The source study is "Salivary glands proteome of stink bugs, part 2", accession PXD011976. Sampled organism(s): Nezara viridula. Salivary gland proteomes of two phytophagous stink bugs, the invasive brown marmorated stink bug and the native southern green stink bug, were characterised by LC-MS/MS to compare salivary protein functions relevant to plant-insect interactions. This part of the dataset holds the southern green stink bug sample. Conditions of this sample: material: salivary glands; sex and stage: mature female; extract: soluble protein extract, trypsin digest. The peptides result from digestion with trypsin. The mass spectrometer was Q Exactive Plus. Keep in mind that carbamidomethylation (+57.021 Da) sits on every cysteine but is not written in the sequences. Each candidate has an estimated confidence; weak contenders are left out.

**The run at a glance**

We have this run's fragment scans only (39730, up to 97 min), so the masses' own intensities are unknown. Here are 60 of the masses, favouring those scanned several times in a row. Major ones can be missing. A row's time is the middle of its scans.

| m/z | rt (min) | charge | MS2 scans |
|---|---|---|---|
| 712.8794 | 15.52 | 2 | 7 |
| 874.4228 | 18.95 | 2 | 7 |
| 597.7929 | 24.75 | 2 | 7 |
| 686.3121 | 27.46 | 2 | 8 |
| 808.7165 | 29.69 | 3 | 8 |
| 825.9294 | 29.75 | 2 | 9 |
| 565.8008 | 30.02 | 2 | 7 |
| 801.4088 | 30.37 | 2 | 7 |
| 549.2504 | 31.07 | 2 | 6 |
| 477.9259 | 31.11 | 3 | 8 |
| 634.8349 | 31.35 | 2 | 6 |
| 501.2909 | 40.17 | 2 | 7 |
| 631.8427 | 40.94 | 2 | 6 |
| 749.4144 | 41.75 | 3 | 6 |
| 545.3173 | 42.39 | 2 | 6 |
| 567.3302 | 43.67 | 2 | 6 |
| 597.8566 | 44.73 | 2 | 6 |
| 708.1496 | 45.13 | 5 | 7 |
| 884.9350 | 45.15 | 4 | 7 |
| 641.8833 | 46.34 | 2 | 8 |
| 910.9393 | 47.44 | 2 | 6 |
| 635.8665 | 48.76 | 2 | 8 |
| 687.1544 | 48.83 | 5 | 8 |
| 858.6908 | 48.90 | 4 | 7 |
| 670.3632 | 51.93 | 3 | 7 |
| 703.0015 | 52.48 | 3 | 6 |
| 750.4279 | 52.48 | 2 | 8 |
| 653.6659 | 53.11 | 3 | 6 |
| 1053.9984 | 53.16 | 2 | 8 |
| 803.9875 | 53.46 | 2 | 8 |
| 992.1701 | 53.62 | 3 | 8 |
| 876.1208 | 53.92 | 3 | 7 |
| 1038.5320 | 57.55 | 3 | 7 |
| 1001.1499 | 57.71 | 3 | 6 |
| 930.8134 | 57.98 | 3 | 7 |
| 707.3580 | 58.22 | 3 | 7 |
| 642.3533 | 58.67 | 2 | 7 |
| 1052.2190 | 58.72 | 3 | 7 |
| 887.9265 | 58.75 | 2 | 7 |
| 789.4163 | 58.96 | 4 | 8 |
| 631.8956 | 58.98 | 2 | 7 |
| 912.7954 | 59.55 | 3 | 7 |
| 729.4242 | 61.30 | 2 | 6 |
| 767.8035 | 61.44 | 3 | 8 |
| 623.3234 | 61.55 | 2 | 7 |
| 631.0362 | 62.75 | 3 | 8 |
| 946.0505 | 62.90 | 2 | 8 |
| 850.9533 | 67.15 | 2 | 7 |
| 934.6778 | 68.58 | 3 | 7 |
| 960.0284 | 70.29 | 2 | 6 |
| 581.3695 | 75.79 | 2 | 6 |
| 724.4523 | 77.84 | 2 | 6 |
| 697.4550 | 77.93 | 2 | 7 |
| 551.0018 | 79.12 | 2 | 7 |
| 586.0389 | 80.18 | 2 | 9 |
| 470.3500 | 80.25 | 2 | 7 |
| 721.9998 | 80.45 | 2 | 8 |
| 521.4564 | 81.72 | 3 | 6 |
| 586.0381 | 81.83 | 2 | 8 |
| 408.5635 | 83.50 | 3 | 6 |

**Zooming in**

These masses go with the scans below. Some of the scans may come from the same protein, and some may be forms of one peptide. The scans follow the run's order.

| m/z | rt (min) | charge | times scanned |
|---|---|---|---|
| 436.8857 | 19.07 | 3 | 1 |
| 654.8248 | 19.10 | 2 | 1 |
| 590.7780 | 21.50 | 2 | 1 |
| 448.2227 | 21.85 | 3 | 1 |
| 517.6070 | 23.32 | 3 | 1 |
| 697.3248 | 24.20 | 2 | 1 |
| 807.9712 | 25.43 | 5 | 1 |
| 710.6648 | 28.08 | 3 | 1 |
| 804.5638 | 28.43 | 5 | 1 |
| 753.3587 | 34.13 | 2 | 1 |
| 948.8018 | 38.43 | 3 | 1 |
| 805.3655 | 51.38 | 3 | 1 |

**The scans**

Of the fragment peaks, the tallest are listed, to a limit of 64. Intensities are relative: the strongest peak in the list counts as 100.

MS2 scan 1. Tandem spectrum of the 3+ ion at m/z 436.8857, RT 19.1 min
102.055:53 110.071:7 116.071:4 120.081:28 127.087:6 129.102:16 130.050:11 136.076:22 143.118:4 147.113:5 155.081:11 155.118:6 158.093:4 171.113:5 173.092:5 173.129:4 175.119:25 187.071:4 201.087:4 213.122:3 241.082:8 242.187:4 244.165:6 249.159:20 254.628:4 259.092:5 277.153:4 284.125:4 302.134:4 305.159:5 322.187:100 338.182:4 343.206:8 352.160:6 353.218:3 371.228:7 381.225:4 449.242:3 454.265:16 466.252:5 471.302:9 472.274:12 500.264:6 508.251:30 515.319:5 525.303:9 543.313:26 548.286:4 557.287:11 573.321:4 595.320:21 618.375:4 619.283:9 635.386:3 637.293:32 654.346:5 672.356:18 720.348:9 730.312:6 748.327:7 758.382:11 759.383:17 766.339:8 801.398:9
Assignments:
175.119  y1 +R
322.187  y2 +F
508.251  y4 +AD
254.628  y4 2+
637.293  y5 +E
766.339  y6 +E
242.187  b2 +KL
371.228  b3 +E
472.274  b4 +T
543.313  b5 +A
672.356  b6 +E
801.398  b7 +E
158.093  y1-NH3
305.159  y2-NH3
619.283  y5-H2O
748.327  y6-H2O
353.218  b3-H2O
454.265  b4-H2O
525.303  b5-H2O
654.346  b6-H2O
515.319  a5
155.081  int(TA-H2O)
173.092  int(TA)
187.071  int(AD)
201.087  int(AE)
241.082  int(EE-H2O)
259.092  int(EE)
284.125  int(ETA-H2O)
302.134  int(ETA)
102.055  immonium E
120.081  immonium F
Match: KLETAEEADFR
Est. probability: 99%
Source protein: EF-hand domain-containing protein (NEZAVI_LOCUS2724, A0A9P0EBB8)

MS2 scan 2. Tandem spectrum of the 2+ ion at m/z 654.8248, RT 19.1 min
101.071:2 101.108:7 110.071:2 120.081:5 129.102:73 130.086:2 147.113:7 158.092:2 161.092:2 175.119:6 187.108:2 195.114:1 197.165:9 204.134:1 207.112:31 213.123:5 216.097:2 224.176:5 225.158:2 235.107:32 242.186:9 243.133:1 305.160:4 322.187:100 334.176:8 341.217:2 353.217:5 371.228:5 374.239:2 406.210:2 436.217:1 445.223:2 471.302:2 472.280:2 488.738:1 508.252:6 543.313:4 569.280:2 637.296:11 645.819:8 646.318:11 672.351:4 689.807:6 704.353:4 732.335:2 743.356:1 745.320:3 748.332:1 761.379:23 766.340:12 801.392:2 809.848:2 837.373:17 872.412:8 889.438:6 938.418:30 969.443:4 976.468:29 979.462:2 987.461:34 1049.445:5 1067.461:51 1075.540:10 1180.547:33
The same neutral mass as scan 1, at another charge and at about the same time. Recurring here: that scan's b5, b6, b7, y1, y2, y4, y5 and y6.
Assignments:
175.119  y1 +R
322.187  y2 +F
508.252  y4 +AD
637.296  y5 +E
766.340  y6 +E
837.373  y7 +A
938.418  y8 +T
1067.461  y9 +E
1180.547  y10 +L
242.186  b2 +KL
371.228  b3 +E
472.280  b4 +T
543.313  b5 +A
672.351  b6 +E
801.392  b7 +E
987.461  b9 +AD
158.092  y1-NH3
305.160  y2-NH3
748.332  y6-H2O
1049.445  y9-H2O
224.176  b2-H2O
225.158  b2-NH3
353.217  b3-H2O
969.443  b9-H2O
101.108  a1
645.819  prec-H2O 2+
243.133  int(LE)
120.081  immonium F
646.318  prec-H2O 2+ iso1
Match: KLETAEEADFR
Est. probability: 99%
Source protein: EF-hand domain-containing protein (NEZAVI_LOCUS2724, A0A9P0EBB8)

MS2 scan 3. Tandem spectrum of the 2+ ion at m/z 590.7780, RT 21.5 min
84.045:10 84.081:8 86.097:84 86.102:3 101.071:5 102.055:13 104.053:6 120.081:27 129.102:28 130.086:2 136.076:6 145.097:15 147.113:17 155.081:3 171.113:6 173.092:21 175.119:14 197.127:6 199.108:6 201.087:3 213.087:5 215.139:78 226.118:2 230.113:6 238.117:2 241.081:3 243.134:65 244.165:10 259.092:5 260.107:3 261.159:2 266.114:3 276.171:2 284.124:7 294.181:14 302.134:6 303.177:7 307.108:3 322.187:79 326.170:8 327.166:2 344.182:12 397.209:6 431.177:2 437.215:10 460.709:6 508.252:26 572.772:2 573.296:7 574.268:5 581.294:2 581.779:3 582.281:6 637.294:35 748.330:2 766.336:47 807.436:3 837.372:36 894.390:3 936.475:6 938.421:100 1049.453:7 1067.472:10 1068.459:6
Relative to scan 2, the neutral mass is about 128.09 Da lighter. The peaks in common include scan 2's y1, y2, y4, y5, y6, y7, y8 and y9. Moved by the same mass: that scan's b3 to 243.134 (b2 here), b4 to 344.182 (b3 here).
Assignments:
175.119  y1 +R
322.187  y2 +F
437.215  y3 +D
508.252  y4 +A
637.294  y5 +E
766.336  y6 +E
837.372  y7 +A
938.421  y8 +T
1067.472  y9 +E
243.134  b2 +LE
344.182  b3 +T
748.330  y6-H2O
460.709  y8-H2O 2+
1049.453  y9-H2O
326.170  b3-H2O
397.209  b4-H2O
215.139  a2
145.097  int(TA-CO)
155.081  int(TA-H2O)
173.092  int(TA)
201.087  int(AE)
241.081  int(EE-H2O)
259.092  int(EE)
284.124  int(ETA-H2O)
302.134  int(ETA)
431.177  int(ETAE)
84.045  immonium E-H2O
86.097  immonium L/I
102.055  immonium E
120.081  immonium F
Match: LETAEEADFR
Est. probability: 99%
Source protein: EF-hand domain-containing protein (NEZAVI_LOCUS2724, A0A9P0EBB8)

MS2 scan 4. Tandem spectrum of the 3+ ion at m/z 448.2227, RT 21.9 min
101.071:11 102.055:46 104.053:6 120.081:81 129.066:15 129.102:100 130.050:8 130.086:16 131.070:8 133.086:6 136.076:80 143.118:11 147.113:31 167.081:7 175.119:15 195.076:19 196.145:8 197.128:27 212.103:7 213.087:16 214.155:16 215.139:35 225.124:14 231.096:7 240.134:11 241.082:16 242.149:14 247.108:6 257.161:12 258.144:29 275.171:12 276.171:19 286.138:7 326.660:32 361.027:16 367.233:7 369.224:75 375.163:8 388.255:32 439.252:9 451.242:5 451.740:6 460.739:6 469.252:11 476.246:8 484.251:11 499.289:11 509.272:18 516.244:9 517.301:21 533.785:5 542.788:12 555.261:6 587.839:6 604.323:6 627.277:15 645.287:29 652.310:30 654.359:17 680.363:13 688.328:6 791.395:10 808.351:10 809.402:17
Assignments:
147.113  y1 +K
275.171  y2 +Q
388.255  y3 +L
517.301  y4 +E
680.363  y5 +Y
809.402  y6 +E
469.252  y7 2+ +K
542.788  y8 2+ +F
129.102  y1-H2O
130.086  y1-NH3
257.161  y2-H2O
258.144  y2-NH3
499.289  y4-H2O
791.395  y6-H2O
460.739  y7-NH3 2+
533.785  y8-H2O 2+
241.082  b2-H2O
516.244  b4-H2O
645.287  b5-H2O
808.351  b6-H2O
102.055  a1
231.096  a2
214.155  int(LQ-CO)
242.149  int(LQ)
276.171  int(FK)
101.071  immonium Q
120.081  immonium F
136.076  immonium Y
Match: EEFKEYELQK
Est. probability: 99%
Source protein: EF-hand domain-containing protein (NEZAVI_LOCUS2724, A0A9P0EBB8)

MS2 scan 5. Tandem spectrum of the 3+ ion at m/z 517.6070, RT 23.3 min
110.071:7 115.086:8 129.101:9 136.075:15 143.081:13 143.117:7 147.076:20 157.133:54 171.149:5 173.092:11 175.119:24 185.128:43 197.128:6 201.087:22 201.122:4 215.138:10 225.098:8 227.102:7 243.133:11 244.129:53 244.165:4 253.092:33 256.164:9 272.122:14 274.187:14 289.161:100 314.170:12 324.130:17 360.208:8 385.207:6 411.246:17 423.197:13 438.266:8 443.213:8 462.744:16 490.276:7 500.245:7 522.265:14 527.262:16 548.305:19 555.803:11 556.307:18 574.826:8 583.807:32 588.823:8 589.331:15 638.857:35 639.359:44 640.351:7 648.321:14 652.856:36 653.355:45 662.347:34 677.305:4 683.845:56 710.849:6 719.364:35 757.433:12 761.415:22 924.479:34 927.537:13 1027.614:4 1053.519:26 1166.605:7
Assignments:
175.119  y1 +R
274.187  y2 +V
411.246  y3 +H
548.305  y4 +H
662.347  y5 +N
761.415  y6 +V
924.479  y7 +Y
462.744  y7 2+
1053.519  y8 +E
527.262  y8 2+
1166.605  y9 +L
583.807  y9 2+
648.321  y10 2+ +E
683.845  y11 2+ +A
719.364  y12 2+ +A
185.128  b2 +IA
256.164  b3 +A
385.207  b4 +E
710.849  y12-NH3 2+
157.133  a2
115.086  int(AA-CO)
143.081  int(AA)
173.092  int(AE-CO)
201.087  int(AE)
215.138  int(EL-CO)
243.133  int(EL)
272.122  int(AAE)
314.170  int(AEL)
443.213  int(AELE)
110.071  immonium H
136.075  immonium Y
Match: IAAELEYVNHHVR
Est. probability: 99%
Source protein: EF-hand domain-containing protein (NEZAVI_LOCUS2724, A0A9P0EBB8)
Likely interfering peptide: DHAVVVGIYRPPPK [z=3] - y2 244.165, b2 253.092, b3 324.130, b4 423.197, b5 522.265, y6 757.433, y8 927.537

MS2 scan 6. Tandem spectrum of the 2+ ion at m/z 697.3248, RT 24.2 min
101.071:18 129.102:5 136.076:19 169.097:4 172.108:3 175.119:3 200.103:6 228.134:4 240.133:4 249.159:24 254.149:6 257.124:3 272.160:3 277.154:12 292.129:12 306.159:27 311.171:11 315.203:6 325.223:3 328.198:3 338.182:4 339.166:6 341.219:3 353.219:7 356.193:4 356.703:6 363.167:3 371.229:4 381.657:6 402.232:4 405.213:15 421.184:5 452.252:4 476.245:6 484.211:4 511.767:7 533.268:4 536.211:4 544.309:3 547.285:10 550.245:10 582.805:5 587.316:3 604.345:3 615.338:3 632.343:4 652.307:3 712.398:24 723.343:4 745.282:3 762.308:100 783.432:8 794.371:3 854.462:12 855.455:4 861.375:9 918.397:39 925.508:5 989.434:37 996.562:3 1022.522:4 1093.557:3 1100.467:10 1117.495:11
Assignments:
175.119  y1 +R
306.159  y2 +M
421.184  y3 +D
536.211  y4 +D
762.308  y6 +PE
381.657  y6 2+
861.375  y7 +V
918.397  y8 +G
989.434  y9 +A
1117.495  y10 +Q
277.154  b2 +LY
405.213  b3 +Q
476.245  b4 +A
533.268  b5 +G
632.343  b6 +V
745.282  y6-NH3
1100.467  y10-NH3
550.245  y10-H2O 2+
249.159  a2
604.345  a6
172.108  int(QA-CO)
200.103  int(QA)
228.134  int(AGV)
254.149  int(GVP)
257.124  int(QAG)
292.129  int(YQ)
356.193  int(QAGV)
363.167  int(YQA)
101.071  immonium Q
136.076  immonium Y
Match: LYQAGVPEDDMR
Est. probability: 99%
Source protein: EF-hand domain-containing protein (NEZAVI_LOCUS2724, A0A9P0EBB8)
Likely interfering peptide: LASVPSGGGGAPAAAAAAPAAASPAK [z=3] - b3 272.160, y3 315.203, b4 371.229, y4 402.232, y6 544.309, y8 712.398, y9 783.432, y11 925.508, b13 1022.522, b14 1093.557

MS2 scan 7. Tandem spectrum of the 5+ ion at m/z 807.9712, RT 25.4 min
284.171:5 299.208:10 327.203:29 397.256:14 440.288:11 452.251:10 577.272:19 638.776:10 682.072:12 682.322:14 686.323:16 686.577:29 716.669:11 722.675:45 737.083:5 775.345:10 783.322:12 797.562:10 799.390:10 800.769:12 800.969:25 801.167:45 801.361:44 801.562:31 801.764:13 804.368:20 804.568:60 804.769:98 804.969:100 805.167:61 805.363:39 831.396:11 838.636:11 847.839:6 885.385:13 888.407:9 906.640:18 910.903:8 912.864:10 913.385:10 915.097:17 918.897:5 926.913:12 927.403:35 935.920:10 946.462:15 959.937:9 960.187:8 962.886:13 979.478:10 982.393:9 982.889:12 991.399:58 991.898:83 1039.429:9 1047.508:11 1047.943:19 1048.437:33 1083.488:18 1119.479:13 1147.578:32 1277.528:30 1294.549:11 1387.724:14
Assignments:
284.171  y2 +HK
397.256  y3 +L
799.390  y7
946.462  y8 +F
1047.508  y9 +T
888.407  y15 2+
722.675  y19 3+
1294.549  b11
935.920  b16 2+
1048.437  b9-H2O
1277.528  b11-NH3
638.776  b11-H2O 2+
926.913  b16-H2O 2+
927.403  b16-NH3 2+
804.368  prec-H2O 5+
804.568  prec-NH3 5+
577.272  int(PNHID)
804.769  prec-NH3 5+ iso1
804.969  prec-NH3 5+ iso2
805.167  prec-NH3 5+ iso3
Match: QAEELDHNEIDPNHIDPGHVDHQNPHTFESADLHK
Est. probability: 60%
Source protein: EF-hand domain-containing protein (NEZAVI_LOCUS2724, A0A9P0EBB8), if the peptide is right

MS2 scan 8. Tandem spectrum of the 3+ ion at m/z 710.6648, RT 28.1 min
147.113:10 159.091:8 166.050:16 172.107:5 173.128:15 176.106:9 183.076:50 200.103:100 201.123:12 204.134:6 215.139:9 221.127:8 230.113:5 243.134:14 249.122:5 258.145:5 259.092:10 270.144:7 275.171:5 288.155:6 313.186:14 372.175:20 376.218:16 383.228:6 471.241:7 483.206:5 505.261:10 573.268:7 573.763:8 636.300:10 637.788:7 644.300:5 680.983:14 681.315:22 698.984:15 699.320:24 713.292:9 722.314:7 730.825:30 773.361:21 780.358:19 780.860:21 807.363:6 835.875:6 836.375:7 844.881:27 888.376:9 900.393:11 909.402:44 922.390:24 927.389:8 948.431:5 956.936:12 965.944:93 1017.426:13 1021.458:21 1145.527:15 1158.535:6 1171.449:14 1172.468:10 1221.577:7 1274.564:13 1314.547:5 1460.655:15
Assignments:
147.113  y1 +K
275.171  y2 +Q
376.218  y3 +T
505.261  y4 +E
636.300  y5 +M
773.361  y6 +H
1017.426  y8 +ED
1145.527  y9 +K
573.268  y9 2+
1274.564  y10 +E
637.788  y10 2+
1460.655  y11 +W
730.825  y11 2+
780.358  y12 2+ +V
844.881  y13 2+ +E
909.402  y14 2+ +E
965.944  y15 2+ +L
644.300  y15 3+
200.103  b2 +AQ
313.186  b3 +L
258.145  y2-NH3
722.314  y11-NH3 2+
835.875  y13-H2O 2+
836.375  y13-NH3 2+
900.393  y14-H2O 2+
956.936  y15-H2O 2+
1021.458  y16-NH3 2+
183.076  b2-NH3
172.107  a2
215.139  int(LE-CO)
230.113  int(TQ)
243.134  int(LE)
259.092  int(EE)
372.175  int(LEE)
471.241  int(LEEV)
159.091  immonium W
780.860  y12 2+ iso1
Match: AQLEEVWEKEDHMETQK
Est. probability: 99%
Source protein: EF-hand domain-containing protein (NEZAVI_LOCUS2724, A0A9P0EBB8)
Likely interfering peptide: SLSLVDCDGTAVGK [z=2] - b2 201.123, y2 204.134, b3 288.155, y8 807.363, y9 922.390, y12 1221.577

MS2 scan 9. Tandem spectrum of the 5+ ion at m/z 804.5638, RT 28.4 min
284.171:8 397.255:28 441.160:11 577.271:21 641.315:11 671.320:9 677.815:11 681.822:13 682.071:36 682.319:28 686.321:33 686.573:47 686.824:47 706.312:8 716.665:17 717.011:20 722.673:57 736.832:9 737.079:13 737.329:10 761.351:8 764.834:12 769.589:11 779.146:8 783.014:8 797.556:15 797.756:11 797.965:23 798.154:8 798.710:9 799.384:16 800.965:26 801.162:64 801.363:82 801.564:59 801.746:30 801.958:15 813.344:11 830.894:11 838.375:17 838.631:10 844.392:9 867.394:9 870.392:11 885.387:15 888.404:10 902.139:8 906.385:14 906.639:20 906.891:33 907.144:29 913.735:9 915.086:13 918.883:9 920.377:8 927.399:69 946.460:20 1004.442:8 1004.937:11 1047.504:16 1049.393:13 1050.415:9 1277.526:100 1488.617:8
Assignments:
284.171  y2 +HK
397.255  y3 +L
799.384  y7
946.460  y8 +F
1047.504  y9 +T
641.315  y11 2+ +PH
830.894  y14 2+ +HQN
888.404  y15 2+ +D
671.320  y17 3+ +HV
722.673  y19 3+ +PG
798.710  y21 3+ +ID
844.392  y22 3+ +H
441.160  b4
920.377  b8
1277.526  b11 +EID
1488.617  b13 +PN
813.344  b14 2+ +H
927.399  b16 2+ +ID
1004.442  b18 2+ +PG
918.883  b16-NH3 2+
800.965  prec-H2O 5+
801.162  prec-NH3 5+
577.271  int(PNHID)
801.363  prec-NH3 5+ iso1
801.564  prec-NH3 5+ iso2
1004.937  b18 2+ iso1
Match: [Gln->pyro-Glu]-QAEELDHNEIDPNHIDPGHVDHQNPHTFESADLHK
Est. probability: 90%
Source protein: EF-hand domain-containing protein (NEZAVI_LOCUS2724, A0A9P0EBB8)

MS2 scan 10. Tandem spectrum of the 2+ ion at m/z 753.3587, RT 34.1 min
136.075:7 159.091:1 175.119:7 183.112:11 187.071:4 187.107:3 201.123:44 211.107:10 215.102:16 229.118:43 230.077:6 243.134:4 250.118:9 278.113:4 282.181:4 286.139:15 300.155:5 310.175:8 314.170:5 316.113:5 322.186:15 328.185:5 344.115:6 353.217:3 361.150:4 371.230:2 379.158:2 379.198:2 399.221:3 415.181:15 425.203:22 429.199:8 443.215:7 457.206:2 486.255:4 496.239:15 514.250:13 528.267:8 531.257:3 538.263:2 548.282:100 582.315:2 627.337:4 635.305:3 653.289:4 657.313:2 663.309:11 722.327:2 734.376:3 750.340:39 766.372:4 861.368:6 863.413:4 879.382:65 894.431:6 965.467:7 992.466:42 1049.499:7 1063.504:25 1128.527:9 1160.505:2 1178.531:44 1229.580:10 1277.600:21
Assignments:
175.119  y1 +R
322.186  y2 +F
548.282  y4 +PE
663.309  y5 +D
750.340  y6 +S
879.382  y7 +E
992.466  y8 +L
1063.504  y9 +A
1178.531  y10 +D
1277.600  y11 +V
229.118  b2 +EV
328.185  b3 +V
443.215  b4 +D
514.250  b5 +A
627.337  b6 +L
531.257  y4-NH3
861.368  y7-H2O
211.107  b2-H2O
310.175  b3-H2O
425.203  b4-H2O
496.239  b5-H2O
201.123  a2
486.255  a5
187.071  int(DA)
187.107  int(VD-CO)
215.102  int(VD)
243.134  int(LE)
286.139  int(VDA)
300.155  int(DAL)
314.170  int(VVD)
399.221  int(VDAL)
429.199  int(DALE)
Match: EVVDALESDPEFR
Est. probability: 99%
Source protein: EF-hand domain-containing protein (NEZAVI_LOCUS2724, A0A9P0EBB8)

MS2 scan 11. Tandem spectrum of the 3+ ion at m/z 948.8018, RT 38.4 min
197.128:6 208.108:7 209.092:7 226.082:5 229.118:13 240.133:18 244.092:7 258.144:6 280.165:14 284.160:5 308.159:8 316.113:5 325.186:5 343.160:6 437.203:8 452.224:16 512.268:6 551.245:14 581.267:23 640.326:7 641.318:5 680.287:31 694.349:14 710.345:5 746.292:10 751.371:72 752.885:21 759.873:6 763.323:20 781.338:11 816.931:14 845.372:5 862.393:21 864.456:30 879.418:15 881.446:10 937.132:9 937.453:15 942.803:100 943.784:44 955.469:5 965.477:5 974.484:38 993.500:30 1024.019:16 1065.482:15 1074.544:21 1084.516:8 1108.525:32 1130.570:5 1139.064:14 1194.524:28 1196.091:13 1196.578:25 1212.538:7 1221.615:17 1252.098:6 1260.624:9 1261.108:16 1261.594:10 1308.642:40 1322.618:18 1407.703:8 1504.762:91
Assignments:
452.224  y3 +YNR
581.267  y4 +E
694.349  y5 +I
751.371  y6 +G
864.456  y7 +L
993.500  y8 +E
1108.525  y9 +D
1221.615  y10 +L
1308.642  y11 +S
1407.703  y12 +V
1504.762  y13 +P
752.885  y13 2+
816.931  y14 2+ +K
881.446  y15 2+ +E
974.484  y17 2+ +GE
1024.019  y18 2+ +V
1074.544  y19 2+ +T
1139.064  y20 2+ +E
1196.091  y21 2+ +N
325.186  b3 +QPV
1212.538  b11
937.453  y16-NH3 2+
965.477  y17-H2O 2+
1252.098  y22-NH3 2+
208.108  b2-H2O
209.092  b2-NH3
308.159  b3-NH3
437.203  b4-NH3
551.245  b5-NH3
680.287  b6-NH3
781.338  b7-NH3
879.418  b8-H2O
1065.482  b10-H2O
1194.524  b11-H2O
1322.618  b12-H2O
710.345  b13-H2O 2+
759.873  b14-H2O 2+
942.803  prec-H2O 3+
197.128  int(PV)
226.082  int(EN-H2O)
229.118  int(VE)
240.133  int(EK-H2O)
244.092  int(EN)
258.144  int(EK)
284.160  int(PVS)
316.113  int(GEE)
343.160  int(VEN)
512.268  int(PVSLD)
Match: QPVENETVGEEKPVSLDELGIEYNR
Est. probability: 99%
Source protein: EF-hand domain-containing protein (NEZAVI_LOCUS2724, A0A9P0EBB8)

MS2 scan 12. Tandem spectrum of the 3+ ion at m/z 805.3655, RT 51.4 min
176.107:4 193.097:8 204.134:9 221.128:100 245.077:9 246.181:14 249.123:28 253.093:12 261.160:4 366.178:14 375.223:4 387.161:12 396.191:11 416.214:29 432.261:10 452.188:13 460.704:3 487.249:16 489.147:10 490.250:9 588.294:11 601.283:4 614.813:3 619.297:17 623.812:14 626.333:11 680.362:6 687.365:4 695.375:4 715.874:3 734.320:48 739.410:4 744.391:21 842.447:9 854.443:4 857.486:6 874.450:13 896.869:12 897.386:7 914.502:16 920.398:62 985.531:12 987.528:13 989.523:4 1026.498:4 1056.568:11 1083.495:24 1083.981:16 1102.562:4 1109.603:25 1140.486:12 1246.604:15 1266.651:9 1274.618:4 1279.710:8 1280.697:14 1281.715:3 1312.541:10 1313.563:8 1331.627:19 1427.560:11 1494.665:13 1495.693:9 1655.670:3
Assignments:
246.181  y2 +VK
375.223  y3 +E
490.250  y4 +D
619.297  y5 +E
734.320  y6 +D
920.398  y7 +W
460.704  y7 2+
1140.486  y9 +GY
1312.541  y11 +GD
1427.560  y12 +N[Deamidated]
1655.670  y14 +DI
896.869  y15 2+ +H
1083.495  y18 2+ +FLL
249.123  b2 +TF
396.191  b3 +F
874.450  b7
987.528  b8 +I
1102.562  b9 +N[Deamidated]
1274.618  b11 +GD
1331.627  b12 +G
601.283  y5-H2O
452.188  y7-NH3 2+
221.128  a2
1246.604  a11
245.077  int(DE)
253.093  int(HD)
261.160  int(FL)
366.178  int(LHD)
489.147  int(DEDE)
Match: TFFLLHDIN[Deamidated]GDGYWDEDEVK
Est. probability: 99%
Source protein: EF-hand domain-containing protein (NEZAVI_LOCUS2724, A0A9P0EBB8)

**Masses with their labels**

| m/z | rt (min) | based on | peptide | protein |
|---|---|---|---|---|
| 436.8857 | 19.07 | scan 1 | KLETAEEADFR | EF-hand domain-containing protein (A0A9P0EBB8) |
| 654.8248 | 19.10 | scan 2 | KLETAEEADFR | EF-hand domain-containing protein (A0A9P0EBB8) |
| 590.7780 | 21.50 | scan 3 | LETAEEADFR | EF-hand domain-containing protein (A0A9P0EBB8) |
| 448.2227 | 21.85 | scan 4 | EEFKEYELQK | EF-hand domain-containing protein (A0A9P0EBB8) |
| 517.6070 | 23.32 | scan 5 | IAAELEYVNHHVR | EF-hand domain-containing protein (A0A9P0EBB8) |
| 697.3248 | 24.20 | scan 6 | LYQAGVPEDDMR | EF-hand domain-containing protein (A0A9P0EBB8) |
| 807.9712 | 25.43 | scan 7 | QAEELDHNEIDPNHIDPGHVDHQNPHTFESADLHK (uncertain) | EF-hand domain-containing protein (A0A9P0EBB8), if the peptide is right |
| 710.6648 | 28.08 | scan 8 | AQLEEVWEKEDHMETQK | EF-hand domain-containing protein (A0A9P0EBB8) |
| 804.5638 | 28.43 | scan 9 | [Gln->pyro-Glu]-QAEELDHNEIDPNHIDPGHVDHQNPHTFESADLHK | EF-hand domain-containing protein (A0A9P0EBB8) |
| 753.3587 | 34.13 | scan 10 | EVVDALESDPEFR | EF-hand domain-containing protein (A0A9P0EBB8) |
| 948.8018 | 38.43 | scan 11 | QPVENETVGEEKPVSLDELGIEYNR | EF-hand domain-containing protein (A0A9P0EBB8) |
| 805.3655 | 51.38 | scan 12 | TFFLLHDIN[Deamidated]GDGYWDEDEVK | EF-hand domain-containing protein (A0A9P0EBB8) |

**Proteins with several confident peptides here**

- Scans 1, 2, 3, 4, 5, 6, 8, 9, 10, 11 and 12: 10 peptides of EF-hand domain-containing protein (NEZAVI_LOCUS2724, A0A9P0EBB8). These scans cover residues 30-54, 58-70, 72-82, 86-98, 118-152, 170-179, 222-238, 243-262 and 272-283 of its 621 residues. Scan 7 may belong here too.